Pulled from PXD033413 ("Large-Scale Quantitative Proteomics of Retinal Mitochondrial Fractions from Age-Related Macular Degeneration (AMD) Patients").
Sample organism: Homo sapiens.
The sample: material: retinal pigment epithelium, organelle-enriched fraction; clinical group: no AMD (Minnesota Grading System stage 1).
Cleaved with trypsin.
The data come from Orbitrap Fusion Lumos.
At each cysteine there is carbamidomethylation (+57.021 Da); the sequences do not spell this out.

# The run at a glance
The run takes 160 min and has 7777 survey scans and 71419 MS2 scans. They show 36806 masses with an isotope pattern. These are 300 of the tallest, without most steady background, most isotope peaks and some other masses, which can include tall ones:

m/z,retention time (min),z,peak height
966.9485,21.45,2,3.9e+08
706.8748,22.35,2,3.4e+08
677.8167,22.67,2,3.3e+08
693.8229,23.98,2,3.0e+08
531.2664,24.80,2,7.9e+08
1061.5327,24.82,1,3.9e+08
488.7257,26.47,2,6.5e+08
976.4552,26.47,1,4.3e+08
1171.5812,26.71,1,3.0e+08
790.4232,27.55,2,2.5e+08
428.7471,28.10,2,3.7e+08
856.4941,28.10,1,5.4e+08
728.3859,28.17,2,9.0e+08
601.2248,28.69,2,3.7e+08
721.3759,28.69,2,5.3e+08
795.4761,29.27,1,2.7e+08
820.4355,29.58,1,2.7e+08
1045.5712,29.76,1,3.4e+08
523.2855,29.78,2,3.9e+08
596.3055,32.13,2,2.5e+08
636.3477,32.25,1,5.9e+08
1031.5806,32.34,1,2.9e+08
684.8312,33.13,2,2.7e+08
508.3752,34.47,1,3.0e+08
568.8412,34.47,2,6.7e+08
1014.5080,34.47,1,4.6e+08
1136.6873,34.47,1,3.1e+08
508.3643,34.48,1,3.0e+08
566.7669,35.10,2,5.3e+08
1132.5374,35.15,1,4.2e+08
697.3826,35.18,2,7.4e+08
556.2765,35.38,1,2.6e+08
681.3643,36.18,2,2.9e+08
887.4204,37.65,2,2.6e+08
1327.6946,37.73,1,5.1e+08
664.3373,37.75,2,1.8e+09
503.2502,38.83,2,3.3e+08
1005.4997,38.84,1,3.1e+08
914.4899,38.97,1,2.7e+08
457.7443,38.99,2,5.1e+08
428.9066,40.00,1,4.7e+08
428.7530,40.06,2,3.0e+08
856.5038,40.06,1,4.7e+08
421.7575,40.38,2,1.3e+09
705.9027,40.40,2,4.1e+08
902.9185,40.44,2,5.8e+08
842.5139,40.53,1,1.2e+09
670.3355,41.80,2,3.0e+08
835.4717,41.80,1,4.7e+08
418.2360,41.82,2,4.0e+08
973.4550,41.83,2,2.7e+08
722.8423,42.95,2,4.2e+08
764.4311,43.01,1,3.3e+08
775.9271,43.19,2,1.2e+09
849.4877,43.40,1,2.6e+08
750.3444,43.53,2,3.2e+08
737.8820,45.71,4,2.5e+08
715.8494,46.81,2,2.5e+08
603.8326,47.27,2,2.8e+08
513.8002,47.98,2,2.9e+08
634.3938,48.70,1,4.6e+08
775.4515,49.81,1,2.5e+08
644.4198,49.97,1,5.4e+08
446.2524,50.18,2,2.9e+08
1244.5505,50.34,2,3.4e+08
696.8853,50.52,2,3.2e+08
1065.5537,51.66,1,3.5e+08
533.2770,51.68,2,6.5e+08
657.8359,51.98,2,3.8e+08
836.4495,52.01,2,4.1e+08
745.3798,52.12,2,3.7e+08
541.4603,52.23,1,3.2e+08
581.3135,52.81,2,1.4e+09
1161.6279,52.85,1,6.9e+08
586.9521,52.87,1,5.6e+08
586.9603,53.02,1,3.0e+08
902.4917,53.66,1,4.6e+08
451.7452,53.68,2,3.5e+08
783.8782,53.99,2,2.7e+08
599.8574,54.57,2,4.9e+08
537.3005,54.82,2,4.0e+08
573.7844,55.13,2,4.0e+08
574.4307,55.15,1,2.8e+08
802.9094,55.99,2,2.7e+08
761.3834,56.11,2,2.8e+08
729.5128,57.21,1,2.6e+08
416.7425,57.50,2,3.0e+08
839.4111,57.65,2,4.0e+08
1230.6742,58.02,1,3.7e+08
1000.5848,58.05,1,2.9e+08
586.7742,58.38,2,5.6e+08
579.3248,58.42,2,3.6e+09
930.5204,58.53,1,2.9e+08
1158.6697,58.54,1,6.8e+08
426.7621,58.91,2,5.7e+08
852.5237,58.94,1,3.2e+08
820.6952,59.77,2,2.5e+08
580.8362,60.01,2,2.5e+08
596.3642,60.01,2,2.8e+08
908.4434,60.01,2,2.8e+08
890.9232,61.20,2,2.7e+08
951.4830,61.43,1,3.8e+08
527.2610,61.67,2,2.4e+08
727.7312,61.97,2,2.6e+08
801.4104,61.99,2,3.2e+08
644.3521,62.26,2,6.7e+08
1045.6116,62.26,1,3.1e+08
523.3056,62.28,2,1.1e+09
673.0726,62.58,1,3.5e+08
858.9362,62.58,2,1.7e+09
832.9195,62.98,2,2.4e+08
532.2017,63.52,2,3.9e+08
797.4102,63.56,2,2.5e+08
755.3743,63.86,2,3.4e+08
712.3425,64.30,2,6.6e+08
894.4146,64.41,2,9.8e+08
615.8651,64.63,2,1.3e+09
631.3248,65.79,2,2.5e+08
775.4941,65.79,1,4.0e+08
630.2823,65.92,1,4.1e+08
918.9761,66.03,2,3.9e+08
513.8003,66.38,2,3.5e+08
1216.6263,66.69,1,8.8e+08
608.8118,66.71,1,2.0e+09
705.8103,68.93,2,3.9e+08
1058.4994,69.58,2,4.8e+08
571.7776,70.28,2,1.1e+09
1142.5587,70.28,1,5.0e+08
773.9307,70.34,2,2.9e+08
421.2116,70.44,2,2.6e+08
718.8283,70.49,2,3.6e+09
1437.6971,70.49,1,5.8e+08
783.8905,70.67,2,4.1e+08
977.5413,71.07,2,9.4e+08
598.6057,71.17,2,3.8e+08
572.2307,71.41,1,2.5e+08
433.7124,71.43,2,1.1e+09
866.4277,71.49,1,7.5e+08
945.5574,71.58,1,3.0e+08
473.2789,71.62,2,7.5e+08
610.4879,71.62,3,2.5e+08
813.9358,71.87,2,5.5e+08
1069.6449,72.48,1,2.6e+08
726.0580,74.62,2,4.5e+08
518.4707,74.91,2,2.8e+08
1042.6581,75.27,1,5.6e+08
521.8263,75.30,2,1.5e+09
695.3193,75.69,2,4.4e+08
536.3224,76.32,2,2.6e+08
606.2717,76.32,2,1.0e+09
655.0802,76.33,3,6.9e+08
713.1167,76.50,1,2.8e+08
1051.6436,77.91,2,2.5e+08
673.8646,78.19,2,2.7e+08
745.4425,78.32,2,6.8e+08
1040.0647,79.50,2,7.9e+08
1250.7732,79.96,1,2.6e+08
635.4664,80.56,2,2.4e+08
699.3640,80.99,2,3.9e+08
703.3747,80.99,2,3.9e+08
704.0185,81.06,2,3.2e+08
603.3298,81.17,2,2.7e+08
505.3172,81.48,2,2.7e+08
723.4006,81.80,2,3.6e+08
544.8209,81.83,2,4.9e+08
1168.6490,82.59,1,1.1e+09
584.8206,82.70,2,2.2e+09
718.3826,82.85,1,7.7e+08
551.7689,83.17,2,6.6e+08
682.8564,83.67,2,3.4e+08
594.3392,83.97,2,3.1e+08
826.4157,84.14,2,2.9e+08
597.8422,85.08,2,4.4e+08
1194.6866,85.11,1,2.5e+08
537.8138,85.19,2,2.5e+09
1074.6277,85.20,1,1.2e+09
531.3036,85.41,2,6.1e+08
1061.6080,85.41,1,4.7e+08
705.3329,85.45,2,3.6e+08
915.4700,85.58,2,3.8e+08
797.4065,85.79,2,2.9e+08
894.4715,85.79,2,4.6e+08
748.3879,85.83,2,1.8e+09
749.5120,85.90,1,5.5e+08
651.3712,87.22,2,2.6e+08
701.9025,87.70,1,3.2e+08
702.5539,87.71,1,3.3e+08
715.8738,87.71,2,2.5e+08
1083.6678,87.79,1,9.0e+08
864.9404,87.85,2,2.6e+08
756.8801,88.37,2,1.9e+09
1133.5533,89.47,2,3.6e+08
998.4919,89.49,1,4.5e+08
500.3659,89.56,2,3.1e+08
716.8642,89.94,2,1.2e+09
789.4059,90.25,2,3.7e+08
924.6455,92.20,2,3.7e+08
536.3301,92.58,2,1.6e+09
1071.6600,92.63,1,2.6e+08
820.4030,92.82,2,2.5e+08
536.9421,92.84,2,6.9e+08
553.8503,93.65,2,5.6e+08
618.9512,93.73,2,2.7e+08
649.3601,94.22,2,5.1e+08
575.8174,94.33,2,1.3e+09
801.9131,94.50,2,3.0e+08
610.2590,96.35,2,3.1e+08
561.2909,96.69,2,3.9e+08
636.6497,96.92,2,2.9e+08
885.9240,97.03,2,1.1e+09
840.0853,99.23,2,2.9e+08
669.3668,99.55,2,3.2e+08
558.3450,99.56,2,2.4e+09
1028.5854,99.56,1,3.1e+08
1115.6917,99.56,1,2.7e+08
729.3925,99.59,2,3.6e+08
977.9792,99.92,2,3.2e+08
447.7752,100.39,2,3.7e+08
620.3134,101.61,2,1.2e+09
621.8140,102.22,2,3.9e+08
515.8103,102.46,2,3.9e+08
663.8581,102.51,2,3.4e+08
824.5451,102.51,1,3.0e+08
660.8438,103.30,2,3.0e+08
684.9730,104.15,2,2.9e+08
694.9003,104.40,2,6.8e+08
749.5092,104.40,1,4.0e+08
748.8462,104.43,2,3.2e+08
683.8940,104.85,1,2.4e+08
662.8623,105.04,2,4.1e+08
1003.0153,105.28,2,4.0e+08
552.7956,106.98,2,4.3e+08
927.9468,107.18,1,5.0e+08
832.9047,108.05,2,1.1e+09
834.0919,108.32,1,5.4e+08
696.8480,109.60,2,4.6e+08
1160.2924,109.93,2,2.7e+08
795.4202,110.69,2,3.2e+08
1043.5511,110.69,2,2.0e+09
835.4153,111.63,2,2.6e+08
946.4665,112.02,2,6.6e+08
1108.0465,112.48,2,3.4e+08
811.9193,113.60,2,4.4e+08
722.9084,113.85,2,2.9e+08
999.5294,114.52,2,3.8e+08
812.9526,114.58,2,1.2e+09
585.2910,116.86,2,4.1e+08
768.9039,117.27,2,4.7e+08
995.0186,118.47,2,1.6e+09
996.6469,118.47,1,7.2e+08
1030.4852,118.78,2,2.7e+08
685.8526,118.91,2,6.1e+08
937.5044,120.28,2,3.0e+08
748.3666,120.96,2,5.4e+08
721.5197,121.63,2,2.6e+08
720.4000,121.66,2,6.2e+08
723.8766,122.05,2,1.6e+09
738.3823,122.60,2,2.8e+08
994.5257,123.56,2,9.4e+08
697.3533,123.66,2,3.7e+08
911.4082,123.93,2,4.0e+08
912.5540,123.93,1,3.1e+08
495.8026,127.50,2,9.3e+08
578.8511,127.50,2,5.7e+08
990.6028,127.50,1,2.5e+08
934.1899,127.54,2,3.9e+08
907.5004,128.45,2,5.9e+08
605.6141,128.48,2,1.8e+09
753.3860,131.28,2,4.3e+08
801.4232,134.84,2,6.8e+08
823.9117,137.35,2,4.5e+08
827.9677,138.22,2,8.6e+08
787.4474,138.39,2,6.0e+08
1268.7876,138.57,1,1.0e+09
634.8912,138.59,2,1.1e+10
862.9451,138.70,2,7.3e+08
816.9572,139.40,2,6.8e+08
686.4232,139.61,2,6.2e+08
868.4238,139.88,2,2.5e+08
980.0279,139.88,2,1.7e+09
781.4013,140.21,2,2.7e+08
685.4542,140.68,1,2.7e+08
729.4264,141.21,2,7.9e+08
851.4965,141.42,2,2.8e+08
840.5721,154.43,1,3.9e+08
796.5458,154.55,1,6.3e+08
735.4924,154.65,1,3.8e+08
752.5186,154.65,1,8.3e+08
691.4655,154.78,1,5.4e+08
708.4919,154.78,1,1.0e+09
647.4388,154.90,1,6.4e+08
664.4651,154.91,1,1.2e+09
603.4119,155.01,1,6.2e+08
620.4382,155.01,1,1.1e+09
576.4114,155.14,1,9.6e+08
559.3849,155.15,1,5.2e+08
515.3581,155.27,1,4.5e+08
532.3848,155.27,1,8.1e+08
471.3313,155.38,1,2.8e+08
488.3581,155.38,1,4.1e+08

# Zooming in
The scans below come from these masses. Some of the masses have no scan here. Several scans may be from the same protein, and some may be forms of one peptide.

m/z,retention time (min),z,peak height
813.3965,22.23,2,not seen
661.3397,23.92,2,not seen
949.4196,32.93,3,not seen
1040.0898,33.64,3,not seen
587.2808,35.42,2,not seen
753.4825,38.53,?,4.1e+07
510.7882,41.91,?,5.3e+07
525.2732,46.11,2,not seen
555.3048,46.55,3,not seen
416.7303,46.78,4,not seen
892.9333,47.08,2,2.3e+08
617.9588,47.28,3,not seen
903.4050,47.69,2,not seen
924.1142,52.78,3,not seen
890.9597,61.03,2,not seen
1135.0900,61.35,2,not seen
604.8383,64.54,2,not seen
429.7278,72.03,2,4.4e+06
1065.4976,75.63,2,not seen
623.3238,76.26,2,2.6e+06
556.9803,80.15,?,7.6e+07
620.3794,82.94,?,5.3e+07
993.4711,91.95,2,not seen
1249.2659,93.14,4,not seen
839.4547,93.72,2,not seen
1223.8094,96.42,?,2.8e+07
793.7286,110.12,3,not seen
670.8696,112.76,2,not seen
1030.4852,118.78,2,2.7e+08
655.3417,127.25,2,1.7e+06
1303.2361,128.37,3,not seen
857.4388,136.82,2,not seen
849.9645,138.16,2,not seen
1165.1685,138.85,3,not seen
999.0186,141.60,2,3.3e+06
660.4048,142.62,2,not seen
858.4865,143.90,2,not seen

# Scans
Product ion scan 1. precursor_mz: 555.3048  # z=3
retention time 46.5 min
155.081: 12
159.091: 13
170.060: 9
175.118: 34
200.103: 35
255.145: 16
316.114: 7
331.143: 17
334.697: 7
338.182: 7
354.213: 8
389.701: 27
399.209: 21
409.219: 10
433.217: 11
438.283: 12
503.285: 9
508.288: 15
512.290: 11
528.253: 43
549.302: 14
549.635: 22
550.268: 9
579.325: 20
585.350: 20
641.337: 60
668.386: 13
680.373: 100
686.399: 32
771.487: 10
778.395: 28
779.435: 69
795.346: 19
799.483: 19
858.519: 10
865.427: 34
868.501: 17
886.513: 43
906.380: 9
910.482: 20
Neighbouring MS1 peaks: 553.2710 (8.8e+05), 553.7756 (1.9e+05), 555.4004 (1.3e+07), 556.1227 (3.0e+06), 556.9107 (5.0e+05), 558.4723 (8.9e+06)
Explained peaks: 175.118: y1 | 399.209: y3 | 528.253: y4 | 641.337: y5 | 778.395: y6 | 389.701: y6²⁺ | 865.427: y7 | 433.217: y7²⁺ | 438.283: b4 | 585.350: b5 | 686.399: b6 | 799.483: b7 | 886.513: b8 | 512.290: b9²⁺ | 668.386: b6-H2O | 334.697: b6-H2O²⁺ | 868.501: b8-H2O | 503.285: b9-H2O²⁺ | 771.487: a7 | 858.519: a8 | 549.302: prec-H2O³⁺ | 549.635: prec-NH3³⁺
Potential peptides:
1) RLPAFTLSHLESHR, 0.99
Protein: BOS complex subunit NCLN (NCLN, Q969V3)
Probably mixed in: GAAMVTAVAYR (2+), giving 200.103: b3 | 331.143: b4 | 338.182: y2 | 409.219: y3 | 508.288: y4 | 579.325: y5 | 680.373: y6 | 910.482: y8

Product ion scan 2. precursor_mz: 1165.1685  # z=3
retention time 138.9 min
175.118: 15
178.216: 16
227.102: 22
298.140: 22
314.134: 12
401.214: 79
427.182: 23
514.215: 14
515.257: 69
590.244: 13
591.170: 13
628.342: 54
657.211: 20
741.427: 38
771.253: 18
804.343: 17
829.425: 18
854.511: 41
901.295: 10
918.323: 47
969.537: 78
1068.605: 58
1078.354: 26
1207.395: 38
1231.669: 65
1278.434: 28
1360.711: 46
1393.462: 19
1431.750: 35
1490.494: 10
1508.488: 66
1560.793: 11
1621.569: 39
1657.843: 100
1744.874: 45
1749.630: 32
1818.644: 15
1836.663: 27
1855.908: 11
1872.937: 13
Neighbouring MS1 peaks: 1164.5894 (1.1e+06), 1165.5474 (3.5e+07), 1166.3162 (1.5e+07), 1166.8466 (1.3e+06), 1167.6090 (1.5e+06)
Explained peaks: 175.118: y1 | 401.214: y3 | 515.257: y4 | 628.342: y5 | 741.427: y6 | 854.511: y7 | 969.537: y8 | 1068.605: y9 | 1231.669: y10 | 1360.711: y11 | 1431.750: y12 | 1560.793: y13 | 1657.843: y14 | 829.425: y14²⁺ | 1744.874: y15 | 1872.937: y16 | 657.211: b6 | 771.253: b7 | 918.323: b8 | 1078.354: b9 | 1207.395: b10 | 1278.434: b11 | 1393.462: b12 | 1508.488: b13 | 1621.569: b14 | 1749.630: b15 | 1836.663: b16 | 1855.908: y16-NH3 | 901.295: b8-NH3 | 1818.644: b16-H2O | 227.102: int PE | 298.140: int PEA | 314.134: int SPE | 427.182: int PEAE | 590.244: int PEAEY
Potential peptides:
1) HDDSSDNFCEADDIQSPEAEYVDLLLNPER, 0.99
Protein: ERO1-like protein alpha (ERO1A, Q96HE7)

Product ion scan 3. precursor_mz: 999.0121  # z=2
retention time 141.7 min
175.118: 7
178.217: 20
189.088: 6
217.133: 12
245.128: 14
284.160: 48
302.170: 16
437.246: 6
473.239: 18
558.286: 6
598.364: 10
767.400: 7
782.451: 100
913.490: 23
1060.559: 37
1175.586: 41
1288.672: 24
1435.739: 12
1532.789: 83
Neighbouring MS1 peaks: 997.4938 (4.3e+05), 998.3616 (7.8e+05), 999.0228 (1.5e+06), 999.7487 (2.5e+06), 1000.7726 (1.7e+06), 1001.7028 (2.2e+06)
Explained peaks: 175.118: y1 | 598.364: y5 | 782.451: y7 | 913.490: y8 | 1060.559: y9 | 1175.586: y10 | 1288.672: y11 | 1435.739: y12 | 1532.789: y13 | 189.088: b2 | 302.170: b3 | 284.160: b3-H2O | 217.133: int PF-CO | 245.128: int PF | 473.239: int PFLD
Potential peptides:
1) TSIYPFLDFMPSPQVVR, 0.99
Protein: Biotinidase (BTD, P43251)

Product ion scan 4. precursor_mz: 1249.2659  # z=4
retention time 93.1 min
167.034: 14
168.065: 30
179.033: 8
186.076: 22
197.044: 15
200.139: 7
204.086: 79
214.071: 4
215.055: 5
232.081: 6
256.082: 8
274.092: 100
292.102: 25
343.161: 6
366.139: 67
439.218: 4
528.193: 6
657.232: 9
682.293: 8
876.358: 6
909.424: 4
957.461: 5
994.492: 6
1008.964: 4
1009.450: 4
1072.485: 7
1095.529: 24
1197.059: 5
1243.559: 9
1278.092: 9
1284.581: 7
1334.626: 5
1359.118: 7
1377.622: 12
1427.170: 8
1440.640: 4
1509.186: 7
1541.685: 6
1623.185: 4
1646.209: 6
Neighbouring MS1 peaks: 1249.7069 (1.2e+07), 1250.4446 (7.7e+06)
Explained peaks: none
Potential peptides: unidentified

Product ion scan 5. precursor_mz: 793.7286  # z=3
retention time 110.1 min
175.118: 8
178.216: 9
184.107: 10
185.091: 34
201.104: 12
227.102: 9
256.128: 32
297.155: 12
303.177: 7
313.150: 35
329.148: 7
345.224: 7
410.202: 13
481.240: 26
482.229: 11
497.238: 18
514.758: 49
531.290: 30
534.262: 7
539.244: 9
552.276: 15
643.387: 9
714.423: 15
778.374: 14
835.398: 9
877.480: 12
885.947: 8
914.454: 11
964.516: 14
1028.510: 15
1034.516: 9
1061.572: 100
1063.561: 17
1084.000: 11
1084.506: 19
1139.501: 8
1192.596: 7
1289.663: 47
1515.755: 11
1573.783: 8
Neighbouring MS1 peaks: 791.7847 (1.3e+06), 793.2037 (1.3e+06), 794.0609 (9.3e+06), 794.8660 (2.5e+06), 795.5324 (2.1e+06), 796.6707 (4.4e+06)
Explained peaks: 175.118: y1 | 303.177: y2 | 643.387: y5 | 714.423: y6 | 877.480: y7 | 964.516: y8 | 1061.572: y9 | 531.290: y9²⁺ | 1289.663: y11 | 1515.755: y13 | 885.947: y16²⁺ | 914.454: y17²⁺ | 185.091: b2 | 256.128: b3 | 313.150: b4 | 410.202: b5 | 481.240: b6 | 552.276: b7 | 778.374: y14-NH3²⁺ | 534.262: b7-H2O | 227.102: int PE | 297.155: int AAGP
Potential peptides:
1) [+42.0106]-AAAGPAAGPTGPEPMPSYAQLVQR, 0.99
Protein: Ceramide synthase 1 (CERS1, P27544)

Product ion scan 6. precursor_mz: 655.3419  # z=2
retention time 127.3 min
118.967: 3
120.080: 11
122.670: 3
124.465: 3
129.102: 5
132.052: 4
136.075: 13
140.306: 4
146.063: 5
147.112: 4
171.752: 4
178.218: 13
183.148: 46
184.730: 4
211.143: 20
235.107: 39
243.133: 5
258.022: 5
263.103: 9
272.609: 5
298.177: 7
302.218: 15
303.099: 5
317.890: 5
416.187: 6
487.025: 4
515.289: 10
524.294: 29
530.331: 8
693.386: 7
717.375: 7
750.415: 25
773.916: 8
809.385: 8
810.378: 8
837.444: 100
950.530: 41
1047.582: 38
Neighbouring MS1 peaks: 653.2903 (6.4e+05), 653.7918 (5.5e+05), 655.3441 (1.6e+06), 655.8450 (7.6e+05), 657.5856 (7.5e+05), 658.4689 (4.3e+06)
Explained peaks: 302.218: y2 | 530.331: y4 | 693.386: y5 | 750.415: y6 | 837.444: y7 | 950.530: y8 | 1047.582: y9 | 524.294: y9²⁺ | 263.103: b2 | 515.289: y9-H2O²⁺ | 235.107: a2 | 183.148: int PL-CO | 211.143: int PL | 243.133: int EL | 298.177: int PLS | 120.080: Imm-F | 136.075: Imm-Y
Potential peptides:
1) DFPLSGYVELR[+14.0157], 0.80
2) DFPLSGYVE[+14.0157]LR, 0.05
Positional isomers that this scan does not fully resolve.
Protein: NADH dehydrogenase [ubiquinone] iron-sulfur protein 3, mitochondrial (NDUFS3, O75489)

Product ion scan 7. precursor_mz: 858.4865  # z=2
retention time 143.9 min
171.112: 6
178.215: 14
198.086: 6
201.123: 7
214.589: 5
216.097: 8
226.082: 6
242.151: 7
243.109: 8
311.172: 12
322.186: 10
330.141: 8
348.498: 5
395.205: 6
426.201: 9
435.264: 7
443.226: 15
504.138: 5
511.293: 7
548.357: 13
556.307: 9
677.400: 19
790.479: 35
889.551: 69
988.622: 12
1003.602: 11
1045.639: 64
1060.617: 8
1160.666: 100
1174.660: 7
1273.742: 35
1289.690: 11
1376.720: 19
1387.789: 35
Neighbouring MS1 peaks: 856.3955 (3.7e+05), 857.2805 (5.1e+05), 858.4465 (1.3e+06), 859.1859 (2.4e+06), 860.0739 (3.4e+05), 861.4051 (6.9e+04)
Explained peaks: 322.186: y2 | 435.264: y3 | 548.357: y4 | 677.400: y5 | 790.479: y6 | 889.551: y7 | 988.622: y8 | 1045.639: y9 | 1160.666: y10 | 1273.742: y11 | 1387.789: y12 | 201.123: b2 | 443.226: b4 | 556.307: b5 | 311.172: b3-H2O | 426.201: b4-NH3 | 198.086: int SQ-H2O | 216.097: int SQ | 243.109: int QN | 330.141: int SQN
Potential peptides:
1) LSQNLDGVVIELLFR, 0.99
Protein: Protein EFR3 homolog B (EFR3B, Q9Y2G0)

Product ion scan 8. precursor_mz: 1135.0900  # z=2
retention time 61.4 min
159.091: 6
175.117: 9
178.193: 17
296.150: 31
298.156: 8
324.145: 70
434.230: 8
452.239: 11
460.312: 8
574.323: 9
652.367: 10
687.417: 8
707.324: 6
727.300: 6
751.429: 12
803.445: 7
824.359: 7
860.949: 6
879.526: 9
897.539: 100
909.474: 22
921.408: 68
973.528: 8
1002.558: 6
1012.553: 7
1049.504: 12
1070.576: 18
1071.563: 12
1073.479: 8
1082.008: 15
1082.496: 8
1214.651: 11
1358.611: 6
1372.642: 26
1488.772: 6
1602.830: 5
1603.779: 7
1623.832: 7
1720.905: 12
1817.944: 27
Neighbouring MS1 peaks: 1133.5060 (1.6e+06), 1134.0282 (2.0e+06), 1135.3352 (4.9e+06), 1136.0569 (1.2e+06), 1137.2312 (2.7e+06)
Explained peaks: 460.312: y4 | 897.539: y8 | 1623.832: y14 | 1720.905: y15 | 860.949: y15²⁺ | 1817.944: y16 | 909.474: y16²⁺ | 973.528: y17²⁺ | 324.145: b2 | 452.239: b3 | 1372.642: b11 | 879.526: y8-H2O | 434.230: b3-H2O | 296.150: a2 | 652.367: int PPKDTI | 727.300: int PWNDVD | 159.091: Imm-W
Potential peptides:
1) HWKPPPWNDVDPPKDTIVK, 0.90
Protein: NADH dehydrogenase [ubiquinone] iron-sulfur protein 2, mitochondrial (NDUFS2, O75306)

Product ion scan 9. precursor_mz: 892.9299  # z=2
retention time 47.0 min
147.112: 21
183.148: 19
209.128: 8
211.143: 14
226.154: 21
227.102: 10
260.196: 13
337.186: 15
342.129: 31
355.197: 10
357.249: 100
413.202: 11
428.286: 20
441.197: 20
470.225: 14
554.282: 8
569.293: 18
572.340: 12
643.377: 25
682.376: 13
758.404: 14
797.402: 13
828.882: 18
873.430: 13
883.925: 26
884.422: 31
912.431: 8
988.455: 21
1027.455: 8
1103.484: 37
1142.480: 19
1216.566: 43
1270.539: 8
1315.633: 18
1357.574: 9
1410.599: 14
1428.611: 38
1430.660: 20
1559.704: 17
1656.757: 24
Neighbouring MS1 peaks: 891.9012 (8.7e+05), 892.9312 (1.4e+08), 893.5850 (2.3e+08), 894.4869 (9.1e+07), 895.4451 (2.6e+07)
Explained peaks: 147.112: y1 | 260.196: y2 | 357.249: y3 | 428.286: y4 | 572.340: y6 | 643.377: y7 | 758.404: y8 | 873.430: y9 | 988.455: y10 | 1103.484: y11 | 1216.566: y12 | 1315.633: y13 | 1430.660: y14 | 1559.704: y15 | 1656.757: y16 | 828.882: y16²⁺ | 226.154: b2 | 355.197: b3 | 470.225: b4 | 569.293: b5 | 682.376: b6 | 797.402: b7 | 912.431: b8 | 1027.455: b9 | 1142.480: b10 | 1270.539: b12 | 1357.574: b13 | 1428.611: b14 | 209.128: b2-NH3 | 337.186: b3-H2O | 1410.599: b14-H2O | 883.925: prec-H2O²⁺ | 884.422: prec-NH3²⁺ | 183.148: int PL-CO | 211.143: int PL | 227.102: int PE | 342.129: int PED | 441.197: int PEDV | 554.282: int PEDVL
Potential peptides:
1) KPEDVLDDDDAGSAPLK, 0.99
Protein: Basigin (BSG, P35613)

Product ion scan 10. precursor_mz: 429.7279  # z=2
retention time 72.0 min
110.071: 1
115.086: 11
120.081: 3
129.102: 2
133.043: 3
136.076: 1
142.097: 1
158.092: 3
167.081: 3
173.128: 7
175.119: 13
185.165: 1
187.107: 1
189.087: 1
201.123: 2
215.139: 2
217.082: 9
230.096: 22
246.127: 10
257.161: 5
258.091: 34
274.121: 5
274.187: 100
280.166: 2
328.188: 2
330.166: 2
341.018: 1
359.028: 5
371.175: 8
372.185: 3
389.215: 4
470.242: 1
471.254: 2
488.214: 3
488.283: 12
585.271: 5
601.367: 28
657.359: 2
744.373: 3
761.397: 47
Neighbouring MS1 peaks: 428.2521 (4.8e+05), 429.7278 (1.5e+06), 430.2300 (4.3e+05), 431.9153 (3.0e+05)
Explained peaks: 175.119: y1 | 274.187: y2 | 389.215: y3 | 488.283: y4 | 601.367: y5 | 761.397: y6 | 258.091: b2 | 371.175: b3 | 470.242: b4 | 585.271: b5 | 158.092: y1-NH3 | 257.161: y2-NH3 | 372.185: y3-NH3 | 471.254: y4-NH3 | 744.373: y6-NH3 | 230.096: a2 | 246.127: int CI-CO | 274.121: int CI | 328.188: int IVD | 488.214: int CIVD | 133.043: Imm-C(cam)
Potential peptides:
1) PCIVDVR, 0.99
Protein: Hydroxysteroid dehydrogenase-like protein 2 (HSDL2, Q6YN16)

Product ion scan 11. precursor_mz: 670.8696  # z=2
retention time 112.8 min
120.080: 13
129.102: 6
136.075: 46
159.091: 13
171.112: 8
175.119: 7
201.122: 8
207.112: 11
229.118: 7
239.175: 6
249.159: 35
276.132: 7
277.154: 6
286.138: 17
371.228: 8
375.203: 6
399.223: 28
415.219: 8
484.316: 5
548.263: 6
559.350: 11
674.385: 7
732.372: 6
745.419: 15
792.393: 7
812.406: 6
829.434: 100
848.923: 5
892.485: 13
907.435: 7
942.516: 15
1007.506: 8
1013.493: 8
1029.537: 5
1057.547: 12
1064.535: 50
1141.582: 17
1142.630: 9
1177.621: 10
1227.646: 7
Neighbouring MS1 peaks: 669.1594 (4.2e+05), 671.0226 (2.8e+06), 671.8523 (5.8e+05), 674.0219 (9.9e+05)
Explained peaks: 175.119: y1 | 548.263: y4 | 732.372: y6 | 829.434: y7 | 415.219: y7²⁺ | 942.516: y8 | 1057.547: y9 | 1227.646: y11 | 171.112: b2 | 399.223: b4 | 812.406: y7-NH3 | 371.228: a4 | 286.138: int GLD
Potential peptides:
1) IGLDLPALNMQR, 0.99
Protein: Myeloperoxidase (MPO, P05164)
Probably mixed in: YLGDFADTLGLR (2+), giving 277.154: b2 | 674.385: y6 | 745.419: y7 | 892.485: y8 | 1064.535: y10 | 1177.621: y11

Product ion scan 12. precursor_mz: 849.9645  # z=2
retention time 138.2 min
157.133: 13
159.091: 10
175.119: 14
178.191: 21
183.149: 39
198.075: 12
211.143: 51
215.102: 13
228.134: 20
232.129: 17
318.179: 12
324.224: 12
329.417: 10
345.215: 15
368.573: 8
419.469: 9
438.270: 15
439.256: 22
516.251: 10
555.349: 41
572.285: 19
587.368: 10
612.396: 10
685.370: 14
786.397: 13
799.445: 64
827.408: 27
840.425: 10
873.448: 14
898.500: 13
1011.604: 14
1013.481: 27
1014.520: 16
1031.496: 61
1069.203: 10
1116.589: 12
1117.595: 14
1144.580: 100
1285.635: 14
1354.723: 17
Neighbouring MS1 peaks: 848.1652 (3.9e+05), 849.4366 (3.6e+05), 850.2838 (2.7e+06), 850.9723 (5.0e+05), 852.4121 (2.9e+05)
Explained peaks: 232.129: y2 | 345.215: y3 | 555.349: y5 | 572.285: b5 | 685.370: b6 | 1031.496: b10 | 516.251: b10²⁺ | 1144.580: b11 | 1354.723: b13 | 215.102: y2-NH3 | 1013.481: b10-H2O | 157.133: a2 | 1116.589: a11 | 183.149: int IP-CO | 211.143: int IP | 228.134: int IN | 438.270: int PIIN | 1117.595: a11 isotope
Potential peptides:
1) AIYHSLGMTGIPIINV, 0.90
Protein: Sterol carrier protein 2 (SCP2, P22307)

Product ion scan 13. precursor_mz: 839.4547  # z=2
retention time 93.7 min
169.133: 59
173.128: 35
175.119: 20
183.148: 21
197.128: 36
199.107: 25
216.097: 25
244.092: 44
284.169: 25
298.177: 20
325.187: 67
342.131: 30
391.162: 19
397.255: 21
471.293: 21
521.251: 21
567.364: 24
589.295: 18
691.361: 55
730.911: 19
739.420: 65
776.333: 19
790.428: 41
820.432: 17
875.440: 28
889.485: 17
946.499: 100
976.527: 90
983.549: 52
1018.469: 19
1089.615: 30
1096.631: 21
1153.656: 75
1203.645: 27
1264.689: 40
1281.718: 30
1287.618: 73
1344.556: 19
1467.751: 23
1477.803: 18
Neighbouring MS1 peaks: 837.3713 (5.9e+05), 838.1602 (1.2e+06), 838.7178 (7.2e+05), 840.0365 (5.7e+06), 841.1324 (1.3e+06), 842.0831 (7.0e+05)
Explained peaks: 521.251: y5 | 691.361: y7 | 790.428: y8 | 889.485: y9 | 976.527: y10 | 1089.615: y11 | 1203.645: y12 | 1467.751: y14 | 589.295: b5 | 183.148: a2
Potential peptides:
1) IPTYNISVVGLSGTEK, 0.99
Protein: Rho GTPase-activating protein 35 (ARHGAP35, Q9NRY4)
Probably mixed in: SLPVQGLSETVGILHK (2+), giving 284.169: y2 | 298.177: b3 | 397.255: y3 | 983.549: y9 | 1096.631: y10 | 1153.656: y11

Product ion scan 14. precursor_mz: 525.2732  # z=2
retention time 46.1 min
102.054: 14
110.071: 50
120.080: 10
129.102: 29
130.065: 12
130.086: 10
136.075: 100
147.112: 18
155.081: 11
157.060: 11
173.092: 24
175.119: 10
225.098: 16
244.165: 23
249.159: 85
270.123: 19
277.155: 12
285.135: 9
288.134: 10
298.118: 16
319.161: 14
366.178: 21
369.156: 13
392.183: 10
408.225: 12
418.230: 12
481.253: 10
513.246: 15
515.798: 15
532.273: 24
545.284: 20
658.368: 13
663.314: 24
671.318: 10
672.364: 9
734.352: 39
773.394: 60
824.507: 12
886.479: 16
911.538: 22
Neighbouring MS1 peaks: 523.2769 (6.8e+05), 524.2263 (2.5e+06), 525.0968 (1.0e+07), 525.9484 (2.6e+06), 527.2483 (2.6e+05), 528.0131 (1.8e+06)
Explained peaks: 147.112: y1 | 408.225: y3 | 545.284: y4 | 658.368: y5 | 773.394: y6 | 886.479: y7 | 277.155: b2 | 392.183: b3 | 129.102: y1-H2O | 130.086: y1-NH3 | 249.159: a2 | 285.135: int HF | 366.178: int DIH | 513.246: int DIHF | 110.071: Imm-H | 120.080: Imm-F | 136.075: Imm-Y
Potential peptides:
1) YIDIHFNK, 0.99
Protein: Unconventional myosin-VIIa (MYO7A, Q13402)
Probably mixed in: EWAMNVGDK (2+), giving 319.161: y3 | 418.230: y4 | 532.273: y5 | 663.314: y6 | 734.352: y7

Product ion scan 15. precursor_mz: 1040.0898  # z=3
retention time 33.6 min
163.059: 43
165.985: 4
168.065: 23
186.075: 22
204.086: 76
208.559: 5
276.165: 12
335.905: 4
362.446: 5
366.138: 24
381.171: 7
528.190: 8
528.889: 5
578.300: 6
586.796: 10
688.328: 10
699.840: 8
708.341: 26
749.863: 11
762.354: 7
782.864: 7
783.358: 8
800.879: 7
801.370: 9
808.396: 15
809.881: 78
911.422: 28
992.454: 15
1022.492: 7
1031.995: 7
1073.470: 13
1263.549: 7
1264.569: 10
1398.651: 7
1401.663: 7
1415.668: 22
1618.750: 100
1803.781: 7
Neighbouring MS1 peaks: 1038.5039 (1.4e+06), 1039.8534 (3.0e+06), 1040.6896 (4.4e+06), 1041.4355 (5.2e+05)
Explained peaks: 578.300: y4 | 808.396: y6 | 586.796: y9²⁺ | 381.171: b3 | 168.065: ox HexNAc-2H2O | 186.075: ox HexNAc-H2O | 204.086: ox HexNAc | 366.138: ox HexHexNAc | 528.190: ox Hex2HexNAc | 708.341: Y0²⁺ | 809.881: Y1²⁺ | 911.422: Y2²⁺ | 992.454: Y3²⁺ | 1073.470: Y4²⁺ | 1415.668: Y0 | 1618.750: Y1
Potential peptides:
1) WGHN[+1702.5813]ITEFQQR, 0.90
Protein: ERO1-like protein alpha (ERO1A, Q96HE7)

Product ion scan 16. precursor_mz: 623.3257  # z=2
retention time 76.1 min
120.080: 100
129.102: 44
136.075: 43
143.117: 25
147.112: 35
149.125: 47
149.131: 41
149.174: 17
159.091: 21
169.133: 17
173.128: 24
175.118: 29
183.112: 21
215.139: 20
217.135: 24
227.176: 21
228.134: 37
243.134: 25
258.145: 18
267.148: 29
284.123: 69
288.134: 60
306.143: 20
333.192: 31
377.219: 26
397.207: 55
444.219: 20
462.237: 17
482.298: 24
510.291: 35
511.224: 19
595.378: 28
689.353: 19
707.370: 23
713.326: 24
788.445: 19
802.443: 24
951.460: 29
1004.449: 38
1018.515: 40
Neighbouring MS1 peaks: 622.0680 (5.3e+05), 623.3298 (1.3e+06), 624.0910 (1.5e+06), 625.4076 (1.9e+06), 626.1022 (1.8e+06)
Explained peaks: 147.112: y1 | 333.192: y2 | 462.237: y3 | 689.353: y5 | 802.443: y6 | 1018.515: y8 | 228.134: b2 | 129.102: y1-H2O | 444.219: y3-H2O | 159.091: Imm-W
Potential peptides:
1) LNSELNIEWK, 0.99
Protein: Hepatocyte growth factor receptor (MET, P08581)

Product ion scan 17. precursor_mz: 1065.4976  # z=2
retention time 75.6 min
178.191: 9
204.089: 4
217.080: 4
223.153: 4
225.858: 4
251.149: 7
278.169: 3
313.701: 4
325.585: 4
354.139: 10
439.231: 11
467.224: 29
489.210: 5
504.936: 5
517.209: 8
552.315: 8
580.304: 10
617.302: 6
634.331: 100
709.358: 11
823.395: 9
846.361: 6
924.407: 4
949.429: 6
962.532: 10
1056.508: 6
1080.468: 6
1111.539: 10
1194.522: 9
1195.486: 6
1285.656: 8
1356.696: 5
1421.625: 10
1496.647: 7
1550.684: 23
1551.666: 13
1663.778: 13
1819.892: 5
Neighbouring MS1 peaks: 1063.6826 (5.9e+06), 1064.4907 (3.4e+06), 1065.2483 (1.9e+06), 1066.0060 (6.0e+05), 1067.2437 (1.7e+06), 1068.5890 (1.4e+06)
Explained peaks: 634.331: y5 | 949.429: y8 | 1080.468: y9 | 1194.522: y10 | 1421.625: y12 | 1550.684: y13 | 1663.778: y14 | 217.080: b2 | 467.224: b4 | 580.304: b5 | 709.358: b6 | 823.395: b7 | 1496.647: b13 | 617.302: y5-NH3 | 439.231: a4 | 552.315: a5 | 1056.508: prec-H2O²⁺ | 223.153: int LH-CO | 251.149: int LH
Potential peptides:
1) SELHIENLNMEADPGQYR[+14.0157], 0.85
2) something unlisted, 0.15
Protein: Basigin (BSG, P35613)

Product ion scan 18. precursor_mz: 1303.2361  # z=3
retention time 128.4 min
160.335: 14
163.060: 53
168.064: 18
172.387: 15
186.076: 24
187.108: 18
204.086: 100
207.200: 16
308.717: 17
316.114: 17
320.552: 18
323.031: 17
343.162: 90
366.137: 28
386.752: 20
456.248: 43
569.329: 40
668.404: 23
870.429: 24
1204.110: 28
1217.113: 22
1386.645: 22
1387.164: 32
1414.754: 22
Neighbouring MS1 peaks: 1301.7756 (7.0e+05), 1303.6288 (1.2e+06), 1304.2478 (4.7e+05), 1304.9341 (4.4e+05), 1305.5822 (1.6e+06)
Explained peaks: 343.162: b3 | 456.248: b4 | 569.329: b5 | 668.404: b6 | 187.108: a2 | 168.064: ox HexNAc-2H2O | 186.076: ox HexNAc-H2O | 204.086: ox HexNAc | 366.137: ox HexHexNAc | 1204.110: Y1²⁺ | 1386.645: Y3²⁺
Potential peptides:
1) DVQIIVFPEDGIHGFN[+1702.5813]FTR isolated at M+1, 0.90
Protein: Biotinidase (BTD, P43251)

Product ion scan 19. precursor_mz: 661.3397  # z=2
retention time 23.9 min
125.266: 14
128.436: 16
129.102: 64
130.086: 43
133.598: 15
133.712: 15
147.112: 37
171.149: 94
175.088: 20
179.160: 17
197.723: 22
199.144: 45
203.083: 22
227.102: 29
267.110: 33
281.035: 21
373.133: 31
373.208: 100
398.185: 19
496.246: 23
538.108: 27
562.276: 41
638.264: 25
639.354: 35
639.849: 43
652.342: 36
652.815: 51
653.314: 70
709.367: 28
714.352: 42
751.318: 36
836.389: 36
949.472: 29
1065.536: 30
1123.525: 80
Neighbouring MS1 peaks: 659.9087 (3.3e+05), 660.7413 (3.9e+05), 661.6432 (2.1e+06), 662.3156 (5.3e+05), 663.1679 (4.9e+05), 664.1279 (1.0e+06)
Explained peaks: 147.112: y1 | 373.208: y3 | 562.276: y9²⁺ | 199.144: b2 | 836.389: b7 | 949.472: b8 | 129.102: y1-H2O | 130.086: y1-NH3 | 496.246: y8-NH3²⁺ | 171.149: a2 | 227.102: int PE | 373.133: int DQE
Potential peptides:
1) VVDQEQHLPEK, 0.90
Protein: Intermembrane lipid transfer protein VPS13A (VPS13A, Q96RL7)

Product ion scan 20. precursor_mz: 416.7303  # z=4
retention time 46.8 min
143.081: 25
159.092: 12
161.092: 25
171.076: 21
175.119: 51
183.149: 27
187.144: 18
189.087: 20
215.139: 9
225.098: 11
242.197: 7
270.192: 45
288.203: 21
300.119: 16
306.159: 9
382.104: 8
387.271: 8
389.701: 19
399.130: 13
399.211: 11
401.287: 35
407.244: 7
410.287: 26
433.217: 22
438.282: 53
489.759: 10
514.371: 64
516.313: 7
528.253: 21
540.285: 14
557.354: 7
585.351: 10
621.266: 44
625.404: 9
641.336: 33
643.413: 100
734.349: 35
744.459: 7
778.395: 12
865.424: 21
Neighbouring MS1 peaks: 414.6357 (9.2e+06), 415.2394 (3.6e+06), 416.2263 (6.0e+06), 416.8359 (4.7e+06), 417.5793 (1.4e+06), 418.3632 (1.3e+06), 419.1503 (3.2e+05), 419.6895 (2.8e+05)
The same neutral mass as scan 1, at another charge and at about the same time. Shared peaks include scan 1's y1, y3, y4, y5, y6, y6²⁺, y7 and y7²⁺.
Explained peaks: 175.119: y1 | 399.211: y3 | 528.253: y4 | 641.336: y5 | 778.395: y6 | 389.701: y6²⁺ | 865.424: y7 | 433.217: y7²⁺ | 489.759: y8²⁺ | 540.285: y9²⁺ | 270.192: b2 | 438.282: b4 | 585.351: b5 | 242.197: a2 | 410.287: a4 | 557.354: a5
Potential peptides:
1) RLPAFTLSHLESHR, 0.99
Protein: BOS complex subunit NCLN (NCLN, Q969V3)

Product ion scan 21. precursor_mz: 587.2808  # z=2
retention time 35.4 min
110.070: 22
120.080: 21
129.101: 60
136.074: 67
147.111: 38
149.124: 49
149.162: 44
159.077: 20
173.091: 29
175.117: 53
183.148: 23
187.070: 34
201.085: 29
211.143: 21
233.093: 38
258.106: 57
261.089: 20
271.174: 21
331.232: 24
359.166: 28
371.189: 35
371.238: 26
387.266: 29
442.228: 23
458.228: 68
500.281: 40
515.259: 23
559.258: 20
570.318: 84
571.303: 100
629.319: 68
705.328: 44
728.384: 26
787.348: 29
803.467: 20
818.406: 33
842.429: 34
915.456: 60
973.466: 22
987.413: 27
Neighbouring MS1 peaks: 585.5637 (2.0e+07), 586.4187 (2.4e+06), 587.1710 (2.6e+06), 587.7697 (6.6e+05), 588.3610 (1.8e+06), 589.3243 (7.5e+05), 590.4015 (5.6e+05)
Explained peaks: 175.117: y1 | 371.238: y3 | 500.281: y4 | 629.319: y5 | 728.384: y6 | 842.429: y7 | 973.466: y8 | 201.085: b2 | 173.091: a2
Potential peptides:
1) EAMNVEEPVR, 0.99
Protein: Tyrosine-protein phosphatase non-receptor type 13 (PTPN13, Q12923)

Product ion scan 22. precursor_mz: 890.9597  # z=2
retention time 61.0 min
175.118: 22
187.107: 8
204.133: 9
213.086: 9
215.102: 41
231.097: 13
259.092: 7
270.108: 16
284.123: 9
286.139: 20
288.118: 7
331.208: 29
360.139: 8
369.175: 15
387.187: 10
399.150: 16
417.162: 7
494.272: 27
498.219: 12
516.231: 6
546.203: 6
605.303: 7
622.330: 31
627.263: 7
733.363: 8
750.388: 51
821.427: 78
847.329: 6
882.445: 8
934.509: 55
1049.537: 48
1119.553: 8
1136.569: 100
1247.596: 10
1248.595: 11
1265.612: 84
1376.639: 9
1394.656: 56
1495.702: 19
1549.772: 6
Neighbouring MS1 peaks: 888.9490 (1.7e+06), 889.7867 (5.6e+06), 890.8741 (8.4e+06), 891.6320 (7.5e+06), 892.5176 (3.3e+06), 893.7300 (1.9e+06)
Explained peaks: 204.133: y2 | 187.107: y2-NH3 | 387.187: y8-NH3²⁺ | 1119.553: y11-H2O | 882.445: prec-NH3²⁺
Potential peptides:
1) QRPYVVTFCGVNGVGK, 0.60
2) GTMTLGRATNRAVYGGR, 0.05
3) something unlisted, 0.35
Different peptides fit this precursor.
Protein: Signal recognition particle receptor subunit alpha (SRPRA, P08240), if the peptide is right
Probably mixed in: VDATEESDLAQQYGVR (2+), giving 175.118: y1 | 215.102: b2 | 286.139: b3 | 331.208: y3 | 494.272: y4 | 516.231: b5 | 622.330: y5 | 750.388: y6 | 821.427: y7 | 847.329: b8 | 934.509: y8 | 1049.537: y9 | 1136.569: y10 | 1265.612: y11 | 1394.656: y12 | 1495.702: y13

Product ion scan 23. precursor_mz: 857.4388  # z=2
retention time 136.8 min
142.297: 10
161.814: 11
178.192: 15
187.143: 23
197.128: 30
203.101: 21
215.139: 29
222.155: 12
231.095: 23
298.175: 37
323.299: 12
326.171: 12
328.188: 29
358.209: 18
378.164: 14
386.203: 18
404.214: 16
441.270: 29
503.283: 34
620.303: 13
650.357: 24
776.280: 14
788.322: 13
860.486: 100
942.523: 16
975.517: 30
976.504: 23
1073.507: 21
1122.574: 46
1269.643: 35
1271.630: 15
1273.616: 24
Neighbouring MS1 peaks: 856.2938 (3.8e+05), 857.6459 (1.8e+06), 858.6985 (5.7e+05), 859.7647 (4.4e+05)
Explained peaks: 404.214: y3 | 503.283: y4 | 650.357: y5 | 860.486: y7 | 975.517: y8 | 1122.574: y9 | 1269.643: y10 | 215.139: b2 | 386.203: y3-H2O | 197.128: b2-H2O | 298.175: b3-H2O | 187.143: a2 | 203.101: int TT | 231.095: int TE | 326.171: int DPL | 358.209: int PLF | 378.164: int TEF
Potential peptides:
1) ITTEFFDPLFVEQK, 0.99
Protein: Claudin-10 (CLDN10, P78369)

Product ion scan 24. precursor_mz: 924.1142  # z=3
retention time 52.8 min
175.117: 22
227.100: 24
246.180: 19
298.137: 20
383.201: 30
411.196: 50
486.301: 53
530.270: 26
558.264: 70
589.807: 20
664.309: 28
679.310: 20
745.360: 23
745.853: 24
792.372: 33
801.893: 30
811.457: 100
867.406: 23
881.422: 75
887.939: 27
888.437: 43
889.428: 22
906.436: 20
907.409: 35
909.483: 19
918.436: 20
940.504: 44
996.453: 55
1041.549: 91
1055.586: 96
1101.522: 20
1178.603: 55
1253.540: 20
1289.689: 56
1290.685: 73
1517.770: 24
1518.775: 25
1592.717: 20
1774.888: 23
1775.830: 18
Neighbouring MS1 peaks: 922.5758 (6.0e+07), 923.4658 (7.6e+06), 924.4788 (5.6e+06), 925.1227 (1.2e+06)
Explained peaks: 175.117: y1 | 486.301: y4 | 811.457: y7 | 940.504: y8 | 1041.549: y9 | 1178.603: y10 | 589.807: y10²⁺ | 1517.770: y13 | 1774.888: y15 | 887.939: y15²⁺ | 867.406: b9 | 996.453: b10 | 1253.540: b12 | 1592.717: b15 | 907.409: b17-NH3²⁺ | 918.436: prec-NH3³⁺ | 227.100: int PE | 298.137: int PEA | 888.437: y15²⁺ isotope | 1518.775: y13 isotope
Potential peptides:
1) KPEASGPEAEPCPELHTEPVEPLTR, 0.90
Protein: WD repeat-containing protein 91 (WDR91, A4D1P6)

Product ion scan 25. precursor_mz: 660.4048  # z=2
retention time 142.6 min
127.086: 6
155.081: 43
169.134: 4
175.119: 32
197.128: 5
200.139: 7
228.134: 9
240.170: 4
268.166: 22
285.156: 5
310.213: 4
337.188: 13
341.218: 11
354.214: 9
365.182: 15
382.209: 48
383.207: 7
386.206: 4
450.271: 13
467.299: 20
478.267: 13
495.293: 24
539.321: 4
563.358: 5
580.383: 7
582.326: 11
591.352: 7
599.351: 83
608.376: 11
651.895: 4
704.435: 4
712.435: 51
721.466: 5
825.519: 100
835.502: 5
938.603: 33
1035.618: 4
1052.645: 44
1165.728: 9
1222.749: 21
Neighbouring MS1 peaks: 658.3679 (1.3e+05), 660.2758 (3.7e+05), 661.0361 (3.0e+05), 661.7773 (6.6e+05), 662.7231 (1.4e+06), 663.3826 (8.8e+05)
Explained peaks: 175.119: y1 | 599.351: y5 | 712.435: y6 | 825.519: y7 | 938.603: y8 | 1052.645: y9 | 1165.728: y10 | 1222.749: y11 | 155.081: b2 | 268.166: b3 | 382.209: b4 | 495.293: b5 | 608.376: b6 | 721.466: b7 | 386.206: y3-NH3 | 582.326: y5-NH3 | 1035.618: y9-NH3 | 365.182: b4-NH3 | 478.267: b5-NH3 | 591.352: b6-NH3 | 704.435: b7-NH3 | 127.086: a2 | 240.170: a3 | 354.214: a4 | 467.299: a5 | 580.383: a6 | 651.895: prec-NH3²⁺ | 169.134: int PV-CO | 197.128: int PV | 200.139: int LN-CO | 228.134: int LN | 285.156: int GLN | 310.213: int IPV | 341.218: int LNI
Potential peptides:
1) PGLNILIPVLDR, 0.99
Protein: Stomatin-like protein 2, mitochondrial (STOML2, Q9UJZ1)

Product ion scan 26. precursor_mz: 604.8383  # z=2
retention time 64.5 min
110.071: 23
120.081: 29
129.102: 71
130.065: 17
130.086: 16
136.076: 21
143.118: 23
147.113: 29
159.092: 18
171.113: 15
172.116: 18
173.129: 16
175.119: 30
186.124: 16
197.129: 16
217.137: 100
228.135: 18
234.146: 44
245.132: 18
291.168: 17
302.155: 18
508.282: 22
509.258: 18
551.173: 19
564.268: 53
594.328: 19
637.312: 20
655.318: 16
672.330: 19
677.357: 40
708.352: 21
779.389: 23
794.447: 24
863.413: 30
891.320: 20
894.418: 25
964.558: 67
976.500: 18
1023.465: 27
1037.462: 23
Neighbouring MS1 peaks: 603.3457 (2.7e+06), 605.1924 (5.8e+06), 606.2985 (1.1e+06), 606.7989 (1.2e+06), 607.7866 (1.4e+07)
Explained peaks: 147.113: y1 | 594.328: y5 | 794.447: y7 | 964.558: y9 | 245.132: b2 | 302.155: b3 | 129.102: y1-H2O | 130.086: y1-NH3 | 217.137: a2 | 120.081: Imm-F
Potential peptides:
1) MIGLTVGFDKK, 0.99
Protein: Intermembrane lipid transfer protein VPS13A (VPS13A, Q96RL7)
Probably mixed in: QLFHPEQLITGKEDAANNYAR (4+), giving 175.119: y1 | 637.312: y5 | 708.352: y6 | 779.389: y7 | 894.418: y8

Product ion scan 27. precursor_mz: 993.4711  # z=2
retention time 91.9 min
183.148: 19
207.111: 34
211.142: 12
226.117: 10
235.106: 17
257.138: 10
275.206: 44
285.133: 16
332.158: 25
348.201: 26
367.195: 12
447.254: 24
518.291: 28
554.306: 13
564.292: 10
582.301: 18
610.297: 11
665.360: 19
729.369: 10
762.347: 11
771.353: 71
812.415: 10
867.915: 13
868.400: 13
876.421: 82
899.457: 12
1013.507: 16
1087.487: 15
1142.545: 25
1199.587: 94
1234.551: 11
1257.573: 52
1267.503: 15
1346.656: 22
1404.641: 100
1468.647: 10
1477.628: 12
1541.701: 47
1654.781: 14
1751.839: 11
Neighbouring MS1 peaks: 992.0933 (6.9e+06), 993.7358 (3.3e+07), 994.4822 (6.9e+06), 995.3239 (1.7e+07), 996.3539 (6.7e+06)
Explained peaks: 275.206: y2 | 447.254: y4 | 518.291: y5 | 665.360: y6 | 899.457: y8 | 1013.507: y9 | 1142.545: y10 | 1257.573: y11 | 1404.641: y12 | 1541.701: y13 | 771.353: y13²⁺ | 1654.781: y14 | 1751.839: y15 | 876.421: y15²⁺ | 235.106: b2 | 332.158: b3 | 582.301: b5 | 729.369: b6 | 1087.487: b9 | 1468.647: b12 | 762.347: y13-H2O²⁺ | 867.915: y15-NH3²⁺ | 564.292: b5-H2O | 207.111: a2 | 554.306: a5 | 183.148: int PL-CO | 211.142: int PL | 257.138: int HF-CO | 285.133: int HF | 348.201: int PLH | 610.297: int PLHFD
Potential peptides:
1) SFPLHFDENSFFAGDKK, 0.99
Protein: ERO1-like protein alpha (ERO1A, Q96HE7)

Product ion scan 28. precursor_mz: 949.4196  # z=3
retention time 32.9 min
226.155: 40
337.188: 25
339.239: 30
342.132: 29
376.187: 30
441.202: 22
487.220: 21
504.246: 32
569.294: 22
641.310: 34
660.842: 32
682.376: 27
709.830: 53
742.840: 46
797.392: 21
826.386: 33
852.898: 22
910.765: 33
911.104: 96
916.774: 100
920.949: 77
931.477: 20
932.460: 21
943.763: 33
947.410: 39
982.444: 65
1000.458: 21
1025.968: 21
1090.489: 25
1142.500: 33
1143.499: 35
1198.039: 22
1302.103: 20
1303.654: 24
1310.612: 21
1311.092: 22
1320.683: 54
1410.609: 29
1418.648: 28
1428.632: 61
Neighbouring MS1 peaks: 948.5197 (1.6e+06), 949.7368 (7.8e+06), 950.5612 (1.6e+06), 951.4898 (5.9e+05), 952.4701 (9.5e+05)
Compared with scan 9, the neutral mass is about 1061.39 Da heavier. Shared peaks include that scan's b2, b5, b6, b7, b10 and b14. Shifted by that mass: that scan's y3 to 1418.648 (y12 here).
Explained peaks: 376.187: y3 | 504.246: y4 | 641.310: y5 | 826.386: y7 | 1418.648: y12 | 709.830: y12²⁺ | 852.898: y16²⁺ | 226.155: b2 | 569.294: b5 | 682.376: b6 | 797.392: b7 | 1142.500: b10 | 1428.632: b14 | 487.220: y4-NH3 | 982.444: y9-H3PO4 | 1320.683: y12-H3PO4 | 660.842: y12-H3PO4²⁺ | 1090.489: y21-H3PO4²⁺ | 1310.612: y25-H3PO4²⁺ | 337.188: b3-H2O | 1410.609: b14-H2O | 916.774: prec-H3PO4³⁺ | 943.763: prec-NH3³⁺ | 339.239: int PLK | 342.132: int PED | 441.202: int PEDV | 1143.499: b10 isotope
Potential peptides:
1) KPEDVLDDDDAGSAPLKSS[+79.9663]GQHQNDK, 0.70
2) KPEDVLDDDDAGSAPLKS[+79.9663]SGQHQNDK, 0.20
Positional isomers that this scan does not fully resolve.
Protein: Basigin (BSG, P35613)

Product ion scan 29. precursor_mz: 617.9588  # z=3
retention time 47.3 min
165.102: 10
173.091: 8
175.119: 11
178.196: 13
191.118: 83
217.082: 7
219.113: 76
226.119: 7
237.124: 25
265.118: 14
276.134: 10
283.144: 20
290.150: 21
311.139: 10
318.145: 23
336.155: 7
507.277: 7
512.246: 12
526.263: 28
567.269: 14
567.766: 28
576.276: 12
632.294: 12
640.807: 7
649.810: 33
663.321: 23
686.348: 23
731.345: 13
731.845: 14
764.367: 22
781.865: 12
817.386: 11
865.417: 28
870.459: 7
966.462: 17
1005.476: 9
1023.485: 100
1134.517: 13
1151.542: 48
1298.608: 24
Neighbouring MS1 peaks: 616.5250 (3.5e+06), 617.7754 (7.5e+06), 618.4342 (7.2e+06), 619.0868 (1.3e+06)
Explained peaks: 175.119: y1 | 526.263: y4 | 663.321: y5 | 764.367: y6 | 865.417: y7 | 966.462: y8 | 1023.485: y9 | 512.246: y9²⁺ | 1151.542: y10 | 576.276: y10²⁺ | 1298.608: y11 | 649.810: y11²⁺ | 731.345: y12²⁺ | 781.865: y13²⁺ | 817.386: y14²⁺ | 219.113: b2 | 290.150: b3 | 1005.476: y9-H2O | 1134.517: y10-NH3 | 567.269: y10-H2O²⁺ | 567.766: y10-NH3²⁺ | 640.807: y11-H2O²⁺ | 191.118: a2 | 173.091: int AT | 237.124: int TY-CO | 265.118: int TY | 276.134: int FQ | 283.144: int YF-CO | 311.139: int YF | 318.145: int ATY-H2O | 336.155: int ATY | 731.845: y12²⁺ isotope
Potential peptides:
1) FAATYFQGTTTHSYTR, 0.99
Protein: Unconventional myosin-VIIa (MYO7A, Q13402)

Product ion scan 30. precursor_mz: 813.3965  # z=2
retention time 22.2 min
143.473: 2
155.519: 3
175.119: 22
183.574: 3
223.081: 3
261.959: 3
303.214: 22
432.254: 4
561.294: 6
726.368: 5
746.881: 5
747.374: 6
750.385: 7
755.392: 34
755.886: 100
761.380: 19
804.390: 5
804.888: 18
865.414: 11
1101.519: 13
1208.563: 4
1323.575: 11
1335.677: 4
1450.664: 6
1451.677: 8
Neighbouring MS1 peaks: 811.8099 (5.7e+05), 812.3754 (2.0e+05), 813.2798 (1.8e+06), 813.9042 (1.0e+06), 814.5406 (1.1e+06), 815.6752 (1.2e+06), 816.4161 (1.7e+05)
Explained peaks: 175.119: y1 | 303.214: y2 | 432.254: y3 | 561.294: y4 | 761.380: y6 | 1101.519: y9 | 755.886: y13²⁺ | 750.385: b7 | 865.414: b8 | 1323.575: b12 | 1451.677: b13 | 746.881: y13-H2O²⁺ | 747.374: y13-NH3²⁺ | 804.390: prec-H2O²⁺ | 804.888: prec-NH3²⁺
Potential peptides:
1) DGPVRPQN[+0.9840]AEEEKR, 0.99
Protein: Zinc transporter SLC39A7 (SLC39A7, Q92504)

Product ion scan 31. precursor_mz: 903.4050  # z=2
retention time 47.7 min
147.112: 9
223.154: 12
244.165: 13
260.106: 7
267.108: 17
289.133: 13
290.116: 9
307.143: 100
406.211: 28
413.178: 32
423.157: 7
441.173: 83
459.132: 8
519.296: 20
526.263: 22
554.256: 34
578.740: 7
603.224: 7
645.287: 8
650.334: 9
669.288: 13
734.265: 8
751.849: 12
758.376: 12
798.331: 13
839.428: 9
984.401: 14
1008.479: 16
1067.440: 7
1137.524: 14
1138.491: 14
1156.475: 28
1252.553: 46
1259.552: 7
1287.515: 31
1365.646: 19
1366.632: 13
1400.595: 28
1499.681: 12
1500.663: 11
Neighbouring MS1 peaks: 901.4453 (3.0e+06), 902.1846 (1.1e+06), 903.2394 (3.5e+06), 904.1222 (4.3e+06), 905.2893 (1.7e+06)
Explained peaks: 147.112: y1 | 307.143: y2 | 406.211: y3 | 519.296: y4 | 650.334: y5 | 1008.479: y9 | 1137.524: y10 | 1252.553: y11 | 1365.646: y12 | 751.849: y13²⁺ | 441.173: b4 | 554.256: b5 | 669.288: b6 | 798.331: b7 | 984.401: b9 | 1156.475: b11 | 578.740: b11²⁺ | 1287.515: b12 | 1400.595: b13 | 1499.681: b14 | 289.133: y2-H2O | 290.116: y2-NH3 | 423.157: b4-H2O | 1067.440: b10-H2O | 413.178: a4 | 526.263: a5 | 260.106: int VC | 267.108: int EH
Potential peptides:
1) SSEHIN[+0.9840]EGETAMLVCK, 0.99
Protein: Basigin (BSG, P35613)

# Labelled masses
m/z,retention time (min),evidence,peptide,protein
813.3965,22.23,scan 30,DGPVRPQN[+0.9840]AEEEKR,SLC39A7
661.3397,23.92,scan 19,VVDQEQHLPEK,VPS13A
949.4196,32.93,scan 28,KPEDVLDDDDAGSAPLKSS[+79.9663]GQHQNDK (site uncertain),BSG
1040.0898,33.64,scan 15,WGHN[+1702.5813]ITEFQQR,ERO1A
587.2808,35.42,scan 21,EAMNVEEPVR,PTPN13
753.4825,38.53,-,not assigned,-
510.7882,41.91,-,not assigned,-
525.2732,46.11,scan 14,YIDIHFNK,MYO7A
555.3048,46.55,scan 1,RLPAFTLSHLESHR,NCLN
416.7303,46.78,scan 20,RLPAFTLSHLESHR,NCLN
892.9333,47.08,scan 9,KPEDVLDDDDAGSAPLK,BSG
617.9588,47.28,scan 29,FAATYFQGTTTHSYTR,MYO7A
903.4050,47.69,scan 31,SSEHIN[+0.9840]EGETAMLVCK,BSG
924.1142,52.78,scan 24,KPEASGPEAEPCPELHTEPVEPLTR,WDR91
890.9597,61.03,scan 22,QRPYVVTFCGVNGVGK (uncertain),"SRPRA, if the peptide is right"
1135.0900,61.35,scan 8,HWKPPPWNDVDPPKDTIVK,NDUFS2
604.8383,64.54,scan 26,MIGLTVGFDKK,VPS13A
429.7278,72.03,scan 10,PCIVDVR,HSDL2
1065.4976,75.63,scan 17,SELHIENLNMEADPGQYR[+14.0157],BSG
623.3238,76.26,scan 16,LNSELNIEWK,MET
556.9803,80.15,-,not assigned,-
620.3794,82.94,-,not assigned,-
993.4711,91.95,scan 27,SFPLHFDENSFFAGDKK,ERO1A
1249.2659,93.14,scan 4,not assigned,-
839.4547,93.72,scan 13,IPTYNISVVGLSGTEK,ARHGAP35
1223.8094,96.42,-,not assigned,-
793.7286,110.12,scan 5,[+42.0106]-AAAGPAAGPTGPEPMPSYAQLVQR,CERS1
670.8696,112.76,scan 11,IGLDLPALNMQR,MPO
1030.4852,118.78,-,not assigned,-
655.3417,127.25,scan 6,DFPLSGYVELR[+14.0157] (site uncertain),NDUFS3
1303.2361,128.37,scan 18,DVQIIVFPEDGIHGFN[+1702.5813]FTR isolated at M+1,BTD
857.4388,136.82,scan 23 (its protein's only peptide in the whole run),ITTEFFDPLFVEQK,CLDN10 (rests on one peptide)
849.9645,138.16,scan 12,AIYHSLGMTGIPIINV,SCP2
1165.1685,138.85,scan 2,HDDSSDNFCEADDIQSPEAEYVDLLLNPER,ERO1A
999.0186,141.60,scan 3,TSIYPFLDFMPSPQVVR,BTD
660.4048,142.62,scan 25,PGLNILIPVLDR,STOML2
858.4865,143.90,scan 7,LSQNLDGVVIELLFR,EFR3B

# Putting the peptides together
- Scans 2, 15 and 27: 3 peptides of ERO1-like protein alpha (ERO1A, Q96HE7). These scans cover residues 158-187, 277-287 and 353-369 of its 468 residues.
- Scans 3 and 18: 2 peptides of Biotinidase (BTD, P43251). These scans cover residues 104-139 of its 543 residues.
- Scans 9, 17, 28 and 31: 4 peptides of Basigin (BSG, P35613). These scans cover residues 228-243, 283-300 and 350-375 of its 385 residues.
- Scans 14 and 29: 2 peptides of Unconventional myosin-VIIa (MYO7A, Q13402). These scans cover residues 216-223 and 1004-1019 of its 2215 residues.
- Scans 19 and 26: 2 peptides of Intermembrane lipid transfer protein VPS13A (VPS13A, Q96RL7). These scans cover residues 125-135 and 1472-1482 of its 3174 residues.